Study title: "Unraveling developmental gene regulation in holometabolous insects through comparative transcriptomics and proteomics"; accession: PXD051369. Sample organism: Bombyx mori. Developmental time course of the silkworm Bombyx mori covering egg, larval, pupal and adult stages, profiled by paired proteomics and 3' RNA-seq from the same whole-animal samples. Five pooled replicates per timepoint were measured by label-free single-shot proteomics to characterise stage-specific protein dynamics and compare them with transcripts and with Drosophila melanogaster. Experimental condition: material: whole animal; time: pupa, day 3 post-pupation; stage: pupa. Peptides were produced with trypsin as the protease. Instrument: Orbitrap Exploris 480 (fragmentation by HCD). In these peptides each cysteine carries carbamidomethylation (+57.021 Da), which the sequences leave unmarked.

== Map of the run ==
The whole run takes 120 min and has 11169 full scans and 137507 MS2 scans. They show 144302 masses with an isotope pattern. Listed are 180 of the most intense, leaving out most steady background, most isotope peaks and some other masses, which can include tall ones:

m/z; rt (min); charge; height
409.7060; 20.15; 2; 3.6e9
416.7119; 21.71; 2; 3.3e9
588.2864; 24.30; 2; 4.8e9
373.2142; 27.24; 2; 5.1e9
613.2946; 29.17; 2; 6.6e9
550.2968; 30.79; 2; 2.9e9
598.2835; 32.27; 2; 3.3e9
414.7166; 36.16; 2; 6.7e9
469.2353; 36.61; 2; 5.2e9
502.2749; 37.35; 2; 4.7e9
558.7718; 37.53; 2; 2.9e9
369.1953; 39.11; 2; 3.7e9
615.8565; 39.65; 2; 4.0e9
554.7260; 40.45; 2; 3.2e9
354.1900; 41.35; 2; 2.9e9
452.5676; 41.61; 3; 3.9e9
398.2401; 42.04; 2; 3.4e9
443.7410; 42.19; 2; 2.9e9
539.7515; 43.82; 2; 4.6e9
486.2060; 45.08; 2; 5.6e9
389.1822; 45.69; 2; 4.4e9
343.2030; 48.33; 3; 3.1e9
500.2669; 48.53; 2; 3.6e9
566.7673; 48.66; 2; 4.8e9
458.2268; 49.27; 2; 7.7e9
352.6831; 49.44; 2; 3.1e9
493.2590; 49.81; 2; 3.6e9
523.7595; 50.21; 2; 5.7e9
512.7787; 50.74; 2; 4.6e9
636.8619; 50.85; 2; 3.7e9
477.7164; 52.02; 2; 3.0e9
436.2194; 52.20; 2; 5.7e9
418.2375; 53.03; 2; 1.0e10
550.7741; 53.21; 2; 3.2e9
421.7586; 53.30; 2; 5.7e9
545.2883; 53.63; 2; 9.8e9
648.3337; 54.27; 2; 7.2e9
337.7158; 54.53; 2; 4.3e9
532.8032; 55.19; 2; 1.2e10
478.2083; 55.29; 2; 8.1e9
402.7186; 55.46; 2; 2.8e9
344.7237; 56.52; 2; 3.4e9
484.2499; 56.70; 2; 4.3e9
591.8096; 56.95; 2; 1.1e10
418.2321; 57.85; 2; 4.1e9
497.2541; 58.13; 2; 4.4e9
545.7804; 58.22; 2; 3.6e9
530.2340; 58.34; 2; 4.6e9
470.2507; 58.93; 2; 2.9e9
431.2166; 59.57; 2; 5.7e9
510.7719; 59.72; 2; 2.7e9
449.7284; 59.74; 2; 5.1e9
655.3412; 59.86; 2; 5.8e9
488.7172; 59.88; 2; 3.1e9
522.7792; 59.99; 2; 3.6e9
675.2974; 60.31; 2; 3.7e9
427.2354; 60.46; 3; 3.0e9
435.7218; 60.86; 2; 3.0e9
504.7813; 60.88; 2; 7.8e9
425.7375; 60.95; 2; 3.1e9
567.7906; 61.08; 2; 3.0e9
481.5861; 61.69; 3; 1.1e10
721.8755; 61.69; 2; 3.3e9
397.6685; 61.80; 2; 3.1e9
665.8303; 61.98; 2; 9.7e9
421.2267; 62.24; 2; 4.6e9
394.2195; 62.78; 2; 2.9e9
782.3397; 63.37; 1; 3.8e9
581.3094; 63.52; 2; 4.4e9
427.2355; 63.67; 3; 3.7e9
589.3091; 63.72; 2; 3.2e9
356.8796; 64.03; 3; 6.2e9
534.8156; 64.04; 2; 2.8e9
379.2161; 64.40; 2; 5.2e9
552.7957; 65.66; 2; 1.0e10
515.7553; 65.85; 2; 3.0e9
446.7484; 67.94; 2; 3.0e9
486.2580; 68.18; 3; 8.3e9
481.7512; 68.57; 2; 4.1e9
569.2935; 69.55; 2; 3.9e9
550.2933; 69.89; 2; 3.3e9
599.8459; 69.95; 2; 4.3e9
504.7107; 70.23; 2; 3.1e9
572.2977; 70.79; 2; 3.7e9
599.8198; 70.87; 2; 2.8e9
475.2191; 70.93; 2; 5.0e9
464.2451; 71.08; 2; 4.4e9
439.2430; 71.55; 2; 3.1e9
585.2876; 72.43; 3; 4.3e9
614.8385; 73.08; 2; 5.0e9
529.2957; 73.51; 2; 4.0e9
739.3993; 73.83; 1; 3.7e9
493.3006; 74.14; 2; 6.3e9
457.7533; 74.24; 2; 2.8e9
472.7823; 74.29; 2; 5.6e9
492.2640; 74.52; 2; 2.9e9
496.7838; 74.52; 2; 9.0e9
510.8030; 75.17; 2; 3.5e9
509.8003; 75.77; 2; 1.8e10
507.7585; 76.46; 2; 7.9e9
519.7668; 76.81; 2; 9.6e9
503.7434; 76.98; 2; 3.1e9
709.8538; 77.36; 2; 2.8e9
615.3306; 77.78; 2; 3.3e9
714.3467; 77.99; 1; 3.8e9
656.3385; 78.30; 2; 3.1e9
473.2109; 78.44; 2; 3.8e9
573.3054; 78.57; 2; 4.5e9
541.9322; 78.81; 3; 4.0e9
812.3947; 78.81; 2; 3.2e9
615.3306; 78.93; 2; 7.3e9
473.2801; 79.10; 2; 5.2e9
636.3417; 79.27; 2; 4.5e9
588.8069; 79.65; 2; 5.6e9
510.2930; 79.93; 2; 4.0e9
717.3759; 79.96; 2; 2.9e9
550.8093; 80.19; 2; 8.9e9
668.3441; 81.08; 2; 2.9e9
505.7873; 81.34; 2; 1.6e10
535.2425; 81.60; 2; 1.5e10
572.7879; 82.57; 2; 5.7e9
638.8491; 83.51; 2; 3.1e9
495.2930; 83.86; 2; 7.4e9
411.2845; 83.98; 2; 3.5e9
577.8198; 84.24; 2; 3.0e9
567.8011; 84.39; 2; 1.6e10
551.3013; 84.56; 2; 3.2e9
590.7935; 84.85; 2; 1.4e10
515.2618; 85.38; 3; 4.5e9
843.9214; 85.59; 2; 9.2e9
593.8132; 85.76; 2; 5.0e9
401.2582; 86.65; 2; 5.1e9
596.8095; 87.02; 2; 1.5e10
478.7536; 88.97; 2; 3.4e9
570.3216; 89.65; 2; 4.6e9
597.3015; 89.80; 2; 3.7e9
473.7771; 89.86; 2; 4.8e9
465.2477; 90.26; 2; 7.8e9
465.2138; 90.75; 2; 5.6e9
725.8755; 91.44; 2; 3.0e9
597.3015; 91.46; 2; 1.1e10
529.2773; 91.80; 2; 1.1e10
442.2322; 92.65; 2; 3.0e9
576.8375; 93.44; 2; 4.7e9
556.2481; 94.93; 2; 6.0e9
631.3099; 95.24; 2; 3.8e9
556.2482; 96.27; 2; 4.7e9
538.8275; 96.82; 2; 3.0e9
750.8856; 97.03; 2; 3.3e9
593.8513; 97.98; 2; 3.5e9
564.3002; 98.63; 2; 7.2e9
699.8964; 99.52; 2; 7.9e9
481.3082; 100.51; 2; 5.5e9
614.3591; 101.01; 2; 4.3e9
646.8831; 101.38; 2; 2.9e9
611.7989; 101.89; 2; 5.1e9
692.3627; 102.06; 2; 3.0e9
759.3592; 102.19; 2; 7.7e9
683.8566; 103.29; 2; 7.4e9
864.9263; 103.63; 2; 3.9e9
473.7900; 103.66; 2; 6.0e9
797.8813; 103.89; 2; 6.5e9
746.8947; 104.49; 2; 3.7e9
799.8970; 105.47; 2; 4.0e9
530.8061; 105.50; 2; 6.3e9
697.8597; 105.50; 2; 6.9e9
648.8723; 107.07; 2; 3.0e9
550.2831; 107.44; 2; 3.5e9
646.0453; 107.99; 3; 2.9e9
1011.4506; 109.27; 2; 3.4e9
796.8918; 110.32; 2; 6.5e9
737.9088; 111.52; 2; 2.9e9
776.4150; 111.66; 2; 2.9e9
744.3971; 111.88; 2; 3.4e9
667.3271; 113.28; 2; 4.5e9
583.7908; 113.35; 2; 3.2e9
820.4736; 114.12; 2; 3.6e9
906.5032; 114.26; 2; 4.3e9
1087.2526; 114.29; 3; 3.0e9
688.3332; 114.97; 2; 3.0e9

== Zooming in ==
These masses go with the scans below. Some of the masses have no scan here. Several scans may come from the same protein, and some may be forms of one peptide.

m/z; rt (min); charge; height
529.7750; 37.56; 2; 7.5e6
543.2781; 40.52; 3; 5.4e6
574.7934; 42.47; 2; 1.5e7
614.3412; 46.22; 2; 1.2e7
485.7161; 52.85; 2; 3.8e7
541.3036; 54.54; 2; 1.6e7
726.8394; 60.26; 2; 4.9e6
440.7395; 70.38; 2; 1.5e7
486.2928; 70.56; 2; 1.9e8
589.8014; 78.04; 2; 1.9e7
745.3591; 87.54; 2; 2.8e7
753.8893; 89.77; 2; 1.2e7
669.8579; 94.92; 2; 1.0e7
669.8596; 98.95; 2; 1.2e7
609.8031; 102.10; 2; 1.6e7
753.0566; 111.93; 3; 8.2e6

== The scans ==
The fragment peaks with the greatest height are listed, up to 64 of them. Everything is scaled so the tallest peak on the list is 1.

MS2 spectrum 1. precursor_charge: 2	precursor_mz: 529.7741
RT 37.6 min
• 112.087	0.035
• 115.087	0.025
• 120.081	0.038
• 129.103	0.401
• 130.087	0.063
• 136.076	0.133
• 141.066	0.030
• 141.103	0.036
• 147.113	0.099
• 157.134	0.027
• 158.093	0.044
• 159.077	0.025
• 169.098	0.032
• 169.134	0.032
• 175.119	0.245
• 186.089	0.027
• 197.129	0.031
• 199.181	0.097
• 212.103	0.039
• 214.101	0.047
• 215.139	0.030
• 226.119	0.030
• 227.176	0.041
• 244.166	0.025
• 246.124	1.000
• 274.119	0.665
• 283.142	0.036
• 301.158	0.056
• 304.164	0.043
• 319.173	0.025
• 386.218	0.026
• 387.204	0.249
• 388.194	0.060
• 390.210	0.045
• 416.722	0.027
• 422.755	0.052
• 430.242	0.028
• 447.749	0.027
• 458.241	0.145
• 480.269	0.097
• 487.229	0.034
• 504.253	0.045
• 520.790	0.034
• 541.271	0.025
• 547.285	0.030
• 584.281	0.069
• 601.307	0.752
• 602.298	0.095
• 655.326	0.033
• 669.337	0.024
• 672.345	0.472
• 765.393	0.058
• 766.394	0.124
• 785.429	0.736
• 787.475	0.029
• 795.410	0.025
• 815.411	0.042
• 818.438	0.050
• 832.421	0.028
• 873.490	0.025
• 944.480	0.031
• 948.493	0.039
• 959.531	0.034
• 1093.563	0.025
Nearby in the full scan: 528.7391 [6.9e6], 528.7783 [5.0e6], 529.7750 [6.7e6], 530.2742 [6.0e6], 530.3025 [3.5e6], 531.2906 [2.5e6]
Matched peaks:
175.119: y1 +R
319.173: y3 +GS
584.281: b6
158.093: y1-NH3
301.158: y3-H2O
458.241: y4-NH3
112.087: immonium R-NH3
Putative peptide: KSSGSHRGSR (confidence 0.50)
From: EB domain-containing protein (A0A8R2LX41), if the peptide is right

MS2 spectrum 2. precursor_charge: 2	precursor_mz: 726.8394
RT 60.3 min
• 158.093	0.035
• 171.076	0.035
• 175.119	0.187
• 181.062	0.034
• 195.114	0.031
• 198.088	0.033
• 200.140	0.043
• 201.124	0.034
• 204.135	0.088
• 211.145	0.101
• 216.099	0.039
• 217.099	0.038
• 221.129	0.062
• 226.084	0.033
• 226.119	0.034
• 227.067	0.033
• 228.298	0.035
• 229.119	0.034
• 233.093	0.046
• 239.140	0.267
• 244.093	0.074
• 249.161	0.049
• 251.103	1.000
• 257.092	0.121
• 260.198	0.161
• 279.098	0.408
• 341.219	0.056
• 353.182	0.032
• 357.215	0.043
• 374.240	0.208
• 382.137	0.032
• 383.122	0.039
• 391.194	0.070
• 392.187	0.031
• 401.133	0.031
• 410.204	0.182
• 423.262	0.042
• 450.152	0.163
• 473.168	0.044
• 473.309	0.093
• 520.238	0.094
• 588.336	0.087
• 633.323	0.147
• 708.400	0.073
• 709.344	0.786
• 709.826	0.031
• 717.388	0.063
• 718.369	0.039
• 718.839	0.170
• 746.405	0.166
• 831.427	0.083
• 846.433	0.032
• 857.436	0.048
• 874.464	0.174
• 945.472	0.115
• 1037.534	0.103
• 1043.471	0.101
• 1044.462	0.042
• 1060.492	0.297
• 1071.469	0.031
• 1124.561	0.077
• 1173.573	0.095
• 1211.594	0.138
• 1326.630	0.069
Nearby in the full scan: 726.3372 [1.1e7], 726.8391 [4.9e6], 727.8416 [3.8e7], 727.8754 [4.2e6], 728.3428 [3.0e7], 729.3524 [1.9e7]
Matched peaks:
260.198: y2 +LK
374.240: y3 +N
473.309: y4 +V
588.336: y5 +D
831.427: y7 +NE
945.472: y8 +N
1060.492: y9 +D
1173.573: y10 +I
279.098: b2 +DY
392.187: b3 +I
357.215: y3-NH3
1043.471: y9-NH3
251.103: a2
Putative peptide: DYIDNNEDVNLK isolated at M+1 (confidence 0.99)
From: unspecific monooxygenase (CYP332A1, B1AAB5)

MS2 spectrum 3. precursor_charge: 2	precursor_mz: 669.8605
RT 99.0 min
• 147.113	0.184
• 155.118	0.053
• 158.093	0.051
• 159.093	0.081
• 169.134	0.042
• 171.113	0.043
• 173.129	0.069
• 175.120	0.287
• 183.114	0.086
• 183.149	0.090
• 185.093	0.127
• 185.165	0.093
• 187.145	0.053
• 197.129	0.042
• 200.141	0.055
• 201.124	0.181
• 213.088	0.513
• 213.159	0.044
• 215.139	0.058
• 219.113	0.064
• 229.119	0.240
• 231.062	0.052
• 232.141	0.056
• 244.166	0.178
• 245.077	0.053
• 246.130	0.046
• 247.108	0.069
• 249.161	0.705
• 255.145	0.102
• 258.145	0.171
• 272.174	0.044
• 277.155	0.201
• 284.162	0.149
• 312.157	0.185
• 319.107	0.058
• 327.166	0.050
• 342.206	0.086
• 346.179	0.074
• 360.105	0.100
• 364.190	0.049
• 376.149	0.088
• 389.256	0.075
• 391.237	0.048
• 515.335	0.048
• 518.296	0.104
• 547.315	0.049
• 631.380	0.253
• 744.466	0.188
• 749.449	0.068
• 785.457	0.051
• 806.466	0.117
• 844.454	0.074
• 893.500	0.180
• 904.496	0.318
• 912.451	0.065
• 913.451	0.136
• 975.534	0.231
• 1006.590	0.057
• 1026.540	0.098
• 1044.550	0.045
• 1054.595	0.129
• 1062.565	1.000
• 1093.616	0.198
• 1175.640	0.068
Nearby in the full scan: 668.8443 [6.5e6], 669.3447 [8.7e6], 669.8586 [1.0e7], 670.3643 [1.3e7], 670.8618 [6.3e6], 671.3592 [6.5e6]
Matched peaks:
175.120: y1 +R
389.256: y3 +TL
518.296: y4 +E
631.380: y5 +L
744.466: y6 +I
904.496: y7 +C
975.534: y8 +A
1062.565: y9 +S
1175.640: y10 +L
277.155: b2 +YL
364.190: b3 +S
158.093: y1-NH3
1044.550: y9-H2O
346.179: b3-H2O
249.161: a2
173.129: int(LS-CO)
183.114: int(LS-H2O)
187.145: int(TL-CO)
197.129: int(TL-H2O)
201.124: int(LS)
215.139: int(TL)
319.107: int(SAC)
Putative peptide: YLSACILETLR (confidence 0.99)
From: unspecific monooxygenase (CYP332A1, B1AAB5)

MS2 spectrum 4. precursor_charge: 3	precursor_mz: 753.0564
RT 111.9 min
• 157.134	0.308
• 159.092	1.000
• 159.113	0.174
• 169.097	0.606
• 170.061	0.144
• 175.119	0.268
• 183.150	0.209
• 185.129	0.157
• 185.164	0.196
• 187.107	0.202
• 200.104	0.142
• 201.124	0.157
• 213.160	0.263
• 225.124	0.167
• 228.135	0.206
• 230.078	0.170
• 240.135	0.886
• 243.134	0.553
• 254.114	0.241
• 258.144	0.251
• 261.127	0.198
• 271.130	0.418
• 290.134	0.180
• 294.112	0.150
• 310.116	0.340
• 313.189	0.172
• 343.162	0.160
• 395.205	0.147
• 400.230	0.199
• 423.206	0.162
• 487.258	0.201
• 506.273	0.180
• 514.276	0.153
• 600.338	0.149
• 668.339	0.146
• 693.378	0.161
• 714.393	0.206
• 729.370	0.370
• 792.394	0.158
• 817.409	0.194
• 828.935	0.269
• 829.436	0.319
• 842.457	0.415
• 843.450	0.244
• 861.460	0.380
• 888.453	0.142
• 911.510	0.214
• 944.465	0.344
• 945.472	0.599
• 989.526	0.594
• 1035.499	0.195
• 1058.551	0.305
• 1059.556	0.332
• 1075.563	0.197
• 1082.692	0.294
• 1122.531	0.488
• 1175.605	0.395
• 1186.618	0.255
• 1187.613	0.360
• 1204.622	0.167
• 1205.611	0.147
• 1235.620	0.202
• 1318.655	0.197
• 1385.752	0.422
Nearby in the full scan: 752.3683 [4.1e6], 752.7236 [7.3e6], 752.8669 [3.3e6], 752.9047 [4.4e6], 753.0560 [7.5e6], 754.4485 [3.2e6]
Matched peaks:
514.276: y4
729.370: y6 +TN
842.457: y7 +I
989.526: y8 +F
1175.605: y9 +W
1385.752: y11 +PL
693.378: y11++
828.935: y14++ +PSS
187.107: b2 +VS
258.144: b3 +A
169.097: b2-H2O
240.135: b3-H2O
159.113: a2
343.162: int(LND)
668.339: int(PSSPLW)
159.092: immonium W
829.436: y14++ isotope
Putative peptide: VSALNDPSSPLWFITNHMVK isolated at M+1 (confidence 0.90)
From: unspecific monooxygenase (CYP332A1, B1AAB5)

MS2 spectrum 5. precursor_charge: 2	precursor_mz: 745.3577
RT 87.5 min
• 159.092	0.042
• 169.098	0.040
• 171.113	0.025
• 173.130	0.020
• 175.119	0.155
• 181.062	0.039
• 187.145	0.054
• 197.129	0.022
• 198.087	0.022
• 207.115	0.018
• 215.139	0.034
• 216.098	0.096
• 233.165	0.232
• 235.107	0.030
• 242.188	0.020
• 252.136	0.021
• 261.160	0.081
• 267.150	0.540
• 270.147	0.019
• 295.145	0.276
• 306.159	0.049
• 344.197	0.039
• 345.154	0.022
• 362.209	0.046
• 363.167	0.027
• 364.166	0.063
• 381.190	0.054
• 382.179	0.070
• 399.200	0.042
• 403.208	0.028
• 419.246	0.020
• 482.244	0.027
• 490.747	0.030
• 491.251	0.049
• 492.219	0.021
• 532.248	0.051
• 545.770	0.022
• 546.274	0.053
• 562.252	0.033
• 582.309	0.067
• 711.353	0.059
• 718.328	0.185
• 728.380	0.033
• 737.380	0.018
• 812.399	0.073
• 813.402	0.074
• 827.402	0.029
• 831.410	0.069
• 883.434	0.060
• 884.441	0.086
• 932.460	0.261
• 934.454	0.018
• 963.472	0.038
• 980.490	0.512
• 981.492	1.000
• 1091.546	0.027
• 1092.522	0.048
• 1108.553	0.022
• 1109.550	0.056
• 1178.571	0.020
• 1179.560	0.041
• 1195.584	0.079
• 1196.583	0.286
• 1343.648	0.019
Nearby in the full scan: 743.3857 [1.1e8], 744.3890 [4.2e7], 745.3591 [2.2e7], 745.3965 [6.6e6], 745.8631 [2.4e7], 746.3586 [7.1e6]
Matched peaks:
175.119: y1 +R
306.159: y2 +M
419.246: y3 +I
582.309: y4 +Y
711.353: y5 +E
812.399: y6 +T
883.434: y7 +A
980.490: y8 +P
490.747: y8++
1108.553: y9 +Q
1195.584: y10 +S
295.145: b2 +FF
382.179: b3 +S
963.472: y8-NH3
545.770: y9-H2O++
546.274: y9-NH3++
1178.571: y10-NH3
364.166: b3-H2O
492.219: b4-H2O
267.150: a2
252.136: int(PAT-H2O)
270.147: int(PAT)
345.154: int(FSQ-H2O)
363.167: int(FSQ)
562.252: int(PATEY)
813.402: y6 isotope
Putative peptide: FFSQPATEYIMR (confidence 0.90)
From: unspecific monooxygenase (CYP332A1, B1AAB5)

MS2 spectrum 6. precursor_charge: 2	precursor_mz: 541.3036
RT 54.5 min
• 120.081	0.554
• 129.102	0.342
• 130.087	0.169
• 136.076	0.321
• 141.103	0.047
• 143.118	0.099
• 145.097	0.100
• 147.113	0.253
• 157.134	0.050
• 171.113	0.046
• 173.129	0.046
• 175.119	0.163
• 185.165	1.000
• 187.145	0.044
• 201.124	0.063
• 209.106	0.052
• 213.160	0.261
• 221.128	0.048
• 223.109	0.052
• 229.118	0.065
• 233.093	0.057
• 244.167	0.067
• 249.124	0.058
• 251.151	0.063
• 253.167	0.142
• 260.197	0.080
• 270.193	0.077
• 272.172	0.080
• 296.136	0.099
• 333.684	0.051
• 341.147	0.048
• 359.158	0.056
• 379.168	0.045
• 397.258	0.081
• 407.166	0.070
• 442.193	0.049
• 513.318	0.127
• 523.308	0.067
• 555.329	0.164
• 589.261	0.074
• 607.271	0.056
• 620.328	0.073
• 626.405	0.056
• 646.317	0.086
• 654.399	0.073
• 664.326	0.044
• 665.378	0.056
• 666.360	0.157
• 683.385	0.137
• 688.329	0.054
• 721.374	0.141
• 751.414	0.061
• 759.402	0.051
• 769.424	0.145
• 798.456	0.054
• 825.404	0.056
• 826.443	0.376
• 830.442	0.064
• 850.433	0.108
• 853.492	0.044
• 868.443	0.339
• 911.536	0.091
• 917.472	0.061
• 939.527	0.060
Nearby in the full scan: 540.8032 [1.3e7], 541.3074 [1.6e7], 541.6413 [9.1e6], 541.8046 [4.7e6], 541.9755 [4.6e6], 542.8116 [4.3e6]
Matched peaks: none
Putative peptide: not identified
Some peaks fit a peptide that may have been co-isolated: LRPSSLDGLQSAHLK, charge 3, m/z 541.31; its peaks: y1 147.113, y2 260.197, b2 270.193, y3 397.258, y5 555.329, y6 683.385, b7 769.424, b8 826.443, y8 853.492, b9 939.527

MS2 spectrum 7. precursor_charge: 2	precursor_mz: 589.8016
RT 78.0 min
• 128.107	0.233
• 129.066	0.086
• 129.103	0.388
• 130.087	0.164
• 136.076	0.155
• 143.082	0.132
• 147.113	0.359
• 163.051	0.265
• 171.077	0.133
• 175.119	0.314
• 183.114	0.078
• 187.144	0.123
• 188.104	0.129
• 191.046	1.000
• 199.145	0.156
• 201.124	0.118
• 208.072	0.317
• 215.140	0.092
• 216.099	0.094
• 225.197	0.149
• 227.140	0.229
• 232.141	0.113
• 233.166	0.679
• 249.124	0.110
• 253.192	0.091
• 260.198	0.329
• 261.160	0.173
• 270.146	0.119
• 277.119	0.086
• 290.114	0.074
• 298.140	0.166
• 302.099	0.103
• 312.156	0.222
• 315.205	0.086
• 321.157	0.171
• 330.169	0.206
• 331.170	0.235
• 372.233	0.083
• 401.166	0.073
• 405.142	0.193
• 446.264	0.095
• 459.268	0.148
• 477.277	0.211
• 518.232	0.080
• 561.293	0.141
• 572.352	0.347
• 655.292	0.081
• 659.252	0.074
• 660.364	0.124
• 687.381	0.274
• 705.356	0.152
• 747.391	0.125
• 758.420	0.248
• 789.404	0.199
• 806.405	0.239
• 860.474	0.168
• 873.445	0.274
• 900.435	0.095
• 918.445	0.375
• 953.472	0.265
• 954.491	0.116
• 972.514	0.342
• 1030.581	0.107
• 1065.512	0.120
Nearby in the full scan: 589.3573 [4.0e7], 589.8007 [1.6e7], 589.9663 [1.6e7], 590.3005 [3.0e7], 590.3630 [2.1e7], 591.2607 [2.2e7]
Matched peaks:
147.113: y1 +K
260.198: y2 +I
446.264: y4 +DA
561.293: y5 +D
660.364: y6 +V
789.404: y7 +E
918.445: y8 +E
1065.512: y9 +F
261.160: b2 +LF
129.103: y1-H2O
130.087: y1-NH3
900.435: y8-H2O
233.166: a2
302.099: int(DDA)
401.166: int(VDDA)
Putative peptide: LFEEVDDAIK (confidence 0.99)
From: unspecific monooxygenase (CYP332A1, B1AAB5)

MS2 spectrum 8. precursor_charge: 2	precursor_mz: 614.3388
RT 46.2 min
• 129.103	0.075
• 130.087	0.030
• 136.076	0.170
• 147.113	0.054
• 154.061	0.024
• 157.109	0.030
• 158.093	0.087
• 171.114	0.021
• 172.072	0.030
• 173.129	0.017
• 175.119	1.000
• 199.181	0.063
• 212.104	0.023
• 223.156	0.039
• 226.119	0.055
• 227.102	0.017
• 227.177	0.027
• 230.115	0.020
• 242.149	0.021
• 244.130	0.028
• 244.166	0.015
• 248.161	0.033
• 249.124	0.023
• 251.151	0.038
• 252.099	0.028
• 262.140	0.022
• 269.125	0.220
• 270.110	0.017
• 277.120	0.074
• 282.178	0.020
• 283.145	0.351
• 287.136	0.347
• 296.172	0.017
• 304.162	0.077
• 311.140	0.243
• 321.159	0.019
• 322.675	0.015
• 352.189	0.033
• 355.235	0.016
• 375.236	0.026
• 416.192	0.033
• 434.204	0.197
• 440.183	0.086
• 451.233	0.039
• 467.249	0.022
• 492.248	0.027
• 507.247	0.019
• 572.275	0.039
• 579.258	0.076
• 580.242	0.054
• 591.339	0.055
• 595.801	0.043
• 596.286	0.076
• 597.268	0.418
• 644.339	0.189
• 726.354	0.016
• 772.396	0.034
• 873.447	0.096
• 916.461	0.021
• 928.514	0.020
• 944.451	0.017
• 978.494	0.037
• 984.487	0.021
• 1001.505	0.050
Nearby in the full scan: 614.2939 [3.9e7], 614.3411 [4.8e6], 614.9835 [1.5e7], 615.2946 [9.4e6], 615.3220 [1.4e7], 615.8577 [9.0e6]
Matched peaks:
175.119: y1 +R
375.236: y3 +VT
644.339: y6 +PGD
322.675: y6++
772.396: y7 +Q
873.447: y8 +T
1001.505: y9 +Q
227.177: b2 +LL
355.235: b3 +Q
157.109: y1-H2O
158.093: y1-NH3
984.487: y9-NH3
492.248: y9-H2O++
199.181: a2
270.110: int(PGD)
Putative peptide: LLQTQPGDVTR (confidence 0.99)
From: EGF-like domain-containing protein (A0A8R2LXG6)

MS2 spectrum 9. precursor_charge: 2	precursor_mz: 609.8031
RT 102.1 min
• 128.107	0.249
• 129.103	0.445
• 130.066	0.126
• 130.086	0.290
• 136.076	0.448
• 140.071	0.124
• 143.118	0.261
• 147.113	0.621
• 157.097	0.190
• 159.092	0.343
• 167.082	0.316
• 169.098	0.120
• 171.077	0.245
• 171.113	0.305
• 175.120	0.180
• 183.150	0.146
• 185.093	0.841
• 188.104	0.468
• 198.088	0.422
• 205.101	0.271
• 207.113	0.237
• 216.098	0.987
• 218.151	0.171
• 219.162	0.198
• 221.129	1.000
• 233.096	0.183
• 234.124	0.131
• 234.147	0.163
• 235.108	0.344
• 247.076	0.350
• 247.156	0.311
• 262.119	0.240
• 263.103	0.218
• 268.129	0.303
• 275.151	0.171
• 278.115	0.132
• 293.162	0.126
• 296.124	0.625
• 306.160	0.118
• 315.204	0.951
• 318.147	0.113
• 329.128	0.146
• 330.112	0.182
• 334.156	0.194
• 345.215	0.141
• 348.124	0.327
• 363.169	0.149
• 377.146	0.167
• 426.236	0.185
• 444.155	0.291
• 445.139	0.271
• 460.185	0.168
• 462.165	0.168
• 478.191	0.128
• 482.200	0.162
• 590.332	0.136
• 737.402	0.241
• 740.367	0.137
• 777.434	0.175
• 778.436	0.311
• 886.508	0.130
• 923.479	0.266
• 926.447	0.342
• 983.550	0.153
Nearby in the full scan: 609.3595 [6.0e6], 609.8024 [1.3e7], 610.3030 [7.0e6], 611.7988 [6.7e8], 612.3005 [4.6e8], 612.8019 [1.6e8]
Matched peaks: none
Putative peptide: no confident match

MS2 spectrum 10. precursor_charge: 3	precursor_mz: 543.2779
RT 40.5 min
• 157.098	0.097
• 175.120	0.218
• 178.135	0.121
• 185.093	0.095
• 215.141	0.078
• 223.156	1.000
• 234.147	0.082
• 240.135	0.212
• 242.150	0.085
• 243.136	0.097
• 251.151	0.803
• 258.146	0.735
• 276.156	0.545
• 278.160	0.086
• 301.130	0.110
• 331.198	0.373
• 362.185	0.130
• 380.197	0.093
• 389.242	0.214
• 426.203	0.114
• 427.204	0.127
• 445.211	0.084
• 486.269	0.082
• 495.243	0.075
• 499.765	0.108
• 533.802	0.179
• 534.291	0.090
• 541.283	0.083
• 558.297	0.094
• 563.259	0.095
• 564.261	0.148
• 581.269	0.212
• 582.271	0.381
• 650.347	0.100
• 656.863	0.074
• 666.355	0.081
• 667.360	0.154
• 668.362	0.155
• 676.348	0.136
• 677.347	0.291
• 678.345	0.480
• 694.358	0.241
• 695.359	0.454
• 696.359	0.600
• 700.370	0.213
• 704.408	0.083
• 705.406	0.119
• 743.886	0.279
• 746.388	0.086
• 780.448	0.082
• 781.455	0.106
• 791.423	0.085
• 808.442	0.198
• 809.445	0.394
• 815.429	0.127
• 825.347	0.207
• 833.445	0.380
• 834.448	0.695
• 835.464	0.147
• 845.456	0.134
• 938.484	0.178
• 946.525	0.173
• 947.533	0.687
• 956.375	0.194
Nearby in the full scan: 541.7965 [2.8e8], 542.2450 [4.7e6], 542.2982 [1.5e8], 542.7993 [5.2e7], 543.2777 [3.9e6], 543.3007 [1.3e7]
Matched peaks: none
Putative peptide: unassigned

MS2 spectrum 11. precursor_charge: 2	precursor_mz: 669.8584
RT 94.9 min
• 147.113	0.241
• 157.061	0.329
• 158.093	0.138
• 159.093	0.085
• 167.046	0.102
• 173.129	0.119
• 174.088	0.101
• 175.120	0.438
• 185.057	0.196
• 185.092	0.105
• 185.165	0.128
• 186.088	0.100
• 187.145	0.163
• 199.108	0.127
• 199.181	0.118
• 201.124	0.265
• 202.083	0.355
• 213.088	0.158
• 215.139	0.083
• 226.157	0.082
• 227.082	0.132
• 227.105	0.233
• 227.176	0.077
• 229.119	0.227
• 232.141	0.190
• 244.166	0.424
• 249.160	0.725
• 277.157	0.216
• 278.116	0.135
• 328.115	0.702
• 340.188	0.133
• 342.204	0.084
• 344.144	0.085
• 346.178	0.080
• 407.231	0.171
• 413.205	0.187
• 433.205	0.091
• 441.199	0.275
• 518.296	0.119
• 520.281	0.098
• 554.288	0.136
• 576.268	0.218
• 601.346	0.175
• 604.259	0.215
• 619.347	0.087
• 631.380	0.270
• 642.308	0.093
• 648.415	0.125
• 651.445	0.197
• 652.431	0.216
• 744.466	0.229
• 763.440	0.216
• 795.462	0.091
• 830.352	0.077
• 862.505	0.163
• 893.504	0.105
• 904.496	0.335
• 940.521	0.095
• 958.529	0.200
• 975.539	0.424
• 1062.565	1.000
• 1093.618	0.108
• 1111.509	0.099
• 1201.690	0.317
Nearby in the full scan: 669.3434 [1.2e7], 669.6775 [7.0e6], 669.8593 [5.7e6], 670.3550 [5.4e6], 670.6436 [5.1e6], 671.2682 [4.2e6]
Same precursor as scan 3, but 4 min earlier. Shared peaks include that scan's b2, y1, y4, y5, y6, y7, y8 and y9.
Matched peaks:
175.120: y1 +R
518.296: y4 +ETL
631.380: y5 +L
744.466: y6 +I
904.496: y7 +C
975.539: y8 +A
1062.565: y9 +S
277.157: b2 +YL
158.093: y1-NH3
346.178: b3-H2O
249.160: a2
Putative peptide: YLSACILETLR (confidence 0.99)
From: unspecific monooxygenase (CYP332A1, B1AAB5)
Probably co-isolated: SNPDDLYPELVDLKYPK, charge 3, m/z 669.34; its peaks: y1 147.113, b2 202.083, y2 244.166, y3 407.231, y5 648.415, y6 763.440, y7 862.505, y10 1201.690

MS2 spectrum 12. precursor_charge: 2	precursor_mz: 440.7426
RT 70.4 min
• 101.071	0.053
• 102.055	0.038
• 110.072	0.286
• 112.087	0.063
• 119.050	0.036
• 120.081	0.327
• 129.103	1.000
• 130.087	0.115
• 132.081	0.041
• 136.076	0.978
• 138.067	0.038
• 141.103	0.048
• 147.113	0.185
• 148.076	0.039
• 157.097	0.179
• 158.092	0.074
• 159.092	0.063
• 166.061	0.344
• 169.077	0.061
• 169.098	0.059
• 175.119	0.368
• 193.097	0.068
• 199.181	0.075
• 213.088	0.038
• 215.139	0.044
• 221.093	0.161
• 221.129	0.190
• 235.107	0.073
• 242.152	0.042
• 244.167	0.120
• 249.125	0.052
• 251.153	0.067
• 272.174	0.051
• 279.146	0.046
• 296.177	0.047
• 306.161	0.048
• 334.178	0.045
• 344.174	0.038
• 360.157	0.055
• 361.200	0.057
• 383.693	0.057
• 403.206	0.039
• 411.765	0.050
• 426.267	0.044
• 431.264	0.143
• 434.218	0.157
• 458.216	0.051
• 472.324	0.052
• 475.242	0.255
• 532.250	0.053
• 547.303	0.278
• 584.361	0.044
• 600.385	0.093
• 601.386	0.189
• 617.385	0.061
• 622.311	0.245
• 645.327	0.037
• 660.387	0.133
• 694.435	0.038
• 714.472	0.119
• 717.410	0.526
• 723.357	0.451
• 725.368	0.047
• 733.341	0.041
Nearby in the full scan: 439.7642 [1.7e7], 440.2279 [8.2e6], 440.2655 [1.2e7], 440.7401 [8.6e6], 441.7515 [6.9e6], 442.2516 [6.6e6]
Matched peaks:
175.119: y1 +R
306.161: y2 +M
434.218: y3 +Q
547.303: y4 +L
660.387: y5 +L
717.410: y6 +G
221.093: b2 +YG
334.178: b3 +L
158.092: y1-NH3
193.097: a2
101.071: immonium Q
112.087: immonium R-NH3
136.076: immonium Y
Putative peptide: YGLLQMR (confidence 0.90)
From: unspecific monooxygenase (CYP332A1, B1AAB5)

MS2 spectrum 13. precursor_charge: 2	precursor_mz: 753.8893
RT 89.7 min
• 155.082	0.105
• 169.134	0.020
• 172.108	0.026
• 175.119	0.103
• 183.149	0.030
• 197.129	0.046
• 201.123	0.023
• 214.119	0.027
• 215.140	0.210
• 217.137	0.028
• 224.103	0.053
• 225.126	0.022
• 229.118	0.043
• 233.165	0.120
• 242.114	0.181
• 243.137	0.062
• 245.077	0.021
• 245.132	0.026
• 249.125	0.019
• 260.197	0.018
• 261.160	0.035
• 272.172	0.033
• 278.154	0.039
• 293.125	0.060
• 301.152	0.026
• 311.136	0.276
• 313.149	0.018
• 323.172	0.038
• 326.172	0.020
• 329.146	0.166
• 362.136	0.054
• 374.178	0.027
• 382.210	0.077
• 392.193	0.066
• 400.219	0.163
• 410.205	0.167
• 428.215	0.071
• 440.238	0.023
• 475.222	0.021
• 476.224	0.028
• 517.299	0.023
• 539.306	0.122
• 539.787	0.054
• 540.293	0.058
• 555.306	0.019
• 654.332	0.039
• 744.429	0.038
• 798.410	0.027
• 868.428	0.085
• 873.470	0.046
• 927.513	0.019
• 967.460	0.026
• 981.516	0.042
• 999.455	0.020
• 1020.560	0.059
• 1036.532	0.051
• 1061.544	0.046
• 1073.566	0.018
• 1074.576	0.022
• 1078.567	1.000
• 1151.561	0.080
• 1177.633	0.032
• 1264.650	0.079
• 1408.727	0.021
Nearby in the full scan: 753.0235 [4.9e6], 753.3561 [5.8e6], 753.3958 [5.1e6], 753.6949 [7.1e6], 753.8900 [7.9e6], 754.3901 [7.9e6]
Matched peaks:
260.197: y2 +LK
517.299: y4 +QE
744.429: y6 +NL
873.470: y7 +E
1036.532: y8 +Y
1151.561: y9 +D
1264.650: y10 +L
243.137: b2 +EI
225.126: b2-H2O
215.140: a2
Putative peptide: EILDYENLQELK (confidence 0.90)
From: unspecific monooxygenase (CYP332A1, B1AAB5)

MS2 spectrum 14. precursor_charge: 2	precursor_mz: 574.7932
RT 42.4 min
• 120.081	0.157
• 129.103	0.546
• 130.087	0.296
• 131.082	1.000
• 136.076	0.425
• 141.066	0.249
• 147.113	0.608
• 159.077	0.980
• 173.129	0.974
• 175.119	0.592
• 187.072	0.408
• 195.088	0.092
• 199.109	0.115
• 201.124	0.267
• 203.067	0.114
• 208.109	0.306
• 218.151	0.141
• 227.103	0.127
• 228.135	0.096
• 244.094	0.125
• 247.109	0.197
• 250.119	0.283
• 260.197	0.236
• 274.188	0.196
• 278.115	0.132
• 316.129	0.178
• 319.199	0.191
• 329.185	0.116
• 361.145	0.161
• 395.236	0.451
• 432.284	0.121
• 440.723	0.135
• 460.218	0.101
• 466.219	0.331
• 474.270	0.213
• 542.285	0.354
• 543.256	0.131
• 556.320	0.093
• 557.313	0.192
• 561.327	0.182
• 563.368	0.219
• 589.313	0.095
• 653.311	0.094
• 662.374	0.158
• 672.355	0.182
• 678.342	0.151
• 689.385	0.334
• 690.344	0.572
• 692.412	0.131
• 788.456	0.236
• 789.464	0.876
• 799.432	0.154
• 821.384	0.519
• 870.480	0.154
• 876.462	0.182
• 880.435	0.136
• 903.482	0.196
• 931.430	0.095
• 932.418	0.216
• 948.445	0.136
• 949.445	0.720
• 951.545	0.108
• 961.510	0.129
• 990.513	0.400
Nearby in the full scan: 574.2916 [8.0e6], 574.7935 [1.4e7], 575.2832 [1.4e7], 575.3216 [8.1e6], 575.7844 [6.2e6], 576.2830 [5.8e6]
Matched peaks:
147.113: y1 +K
218.151: y2 +A
319.199: y3 +T
432.284: y4 +L
561.327: y5 +E
689.385: y6 +Q
788.456: y7 +V
903.482: y8 +D
990.513: y9 +S
159.077: b2 +SA
129.103: y1-H2O
130.087: y1-NH3
201.124: y2-NH3
672.355: y6-NH3
141.066: b2-H2O
131.082: a2
Putative peptide: SASDVQELTAK (confidence 0.99)
From: Replication protein A subunit (BmRPA1, Q5TLD3)

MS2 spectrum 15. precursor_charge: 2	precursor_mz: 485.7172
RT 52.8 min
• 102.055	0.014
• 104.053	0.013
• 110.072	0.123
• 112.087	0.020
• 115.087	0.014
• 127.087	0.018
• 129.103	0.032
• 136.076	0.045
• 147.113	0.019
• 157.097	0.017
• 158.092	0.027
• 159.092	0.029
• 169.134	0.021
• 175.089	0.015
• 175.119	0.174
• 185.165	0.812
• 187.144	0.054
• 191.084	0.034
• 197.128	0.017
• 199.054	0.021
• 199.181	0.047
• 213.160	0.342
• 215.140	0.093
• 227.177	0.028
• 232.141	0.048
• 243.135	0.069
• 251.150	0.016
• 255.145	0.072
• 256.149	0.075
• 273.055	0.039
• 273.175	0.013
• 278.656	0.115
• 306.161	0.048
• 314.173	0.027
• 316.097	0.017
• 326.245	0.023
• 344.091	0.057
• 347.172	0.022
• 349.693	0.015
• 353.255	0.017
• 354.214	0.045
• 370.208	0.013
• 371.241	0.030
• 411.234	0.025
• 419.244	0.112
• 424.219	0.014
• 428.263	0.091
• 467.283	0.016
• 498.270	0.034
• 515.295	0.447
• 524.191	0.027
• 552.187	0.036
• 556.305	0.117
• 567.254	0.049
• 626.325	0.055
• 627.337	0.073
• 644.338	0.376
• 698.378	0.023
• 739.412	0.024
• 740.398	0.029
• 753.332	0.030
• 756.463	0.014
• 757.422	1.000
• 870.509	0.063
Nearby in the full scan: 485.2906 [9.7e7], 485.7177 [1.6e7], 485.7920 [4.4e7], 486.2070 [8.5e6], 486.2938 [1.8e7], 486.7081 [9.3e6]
Matched peaks: none
Putative peptide: no peptide assigned
Some peaks fit a peptide that may have been co-isolated: VILESGPVR, charge 2, m/z 485.29; its peaks: y1 175.119, b2 213.160, b3 326.245, y3 371.241, y4 428.263, y5 515.295, y6 644.338, y7 757.422, y8 870.509

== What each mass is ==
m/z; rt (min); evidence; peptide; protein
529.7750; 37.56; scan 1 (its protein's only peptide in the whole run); KSSGSHRGSR (uncertain); EB domain-containing protein (A0A8R2LX41), if the peptide is right (rests on one peptide)
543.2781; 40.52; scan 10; unlabelled; -
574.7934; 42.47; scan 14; SASDVQELTAK; BmRPA1
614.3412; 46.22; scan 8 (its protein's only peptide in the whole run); LLQTQPGDVTR; EGF-like domain-containing protein (A0A8R2LXG6) (rests on one peptide)
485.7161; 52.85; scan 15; unlabelled; -
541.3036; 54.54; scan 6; unlabelled; -
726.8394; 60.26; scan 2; DYIDNNEDVNLK isolated at M+1; CYP332A1
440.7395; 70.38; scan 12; YGLLQMR; CYP332A1
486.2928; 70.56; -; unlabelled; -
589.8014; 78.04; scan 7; LFEEVDDAIK; CYP332A1
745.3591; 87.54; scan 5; FFSQPATEYIMR; CYP332A1
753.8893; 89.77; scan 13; EILDYENLQELK; CYP332A1
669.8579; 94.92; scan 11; YLSACILETLR; CYP332A1
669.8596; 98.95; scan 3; YLSACILETLR; CYP332A1
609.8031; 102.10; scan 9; unlabelled; -
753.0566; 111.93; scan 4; VSALNDPSSPLWFITNHMVK isolated at M+1; CYP332A1

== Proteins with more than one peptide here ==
- Scans 2, 3, 4, 5, 7, 11, 12 and 13: 7 peptides of unspecific monooxygenase (CYP332A1, B1AAB5). These scans cover residues 166-177, 197-216, 242-253, 333-342, 347-369 and 452-458 of its 500 residues.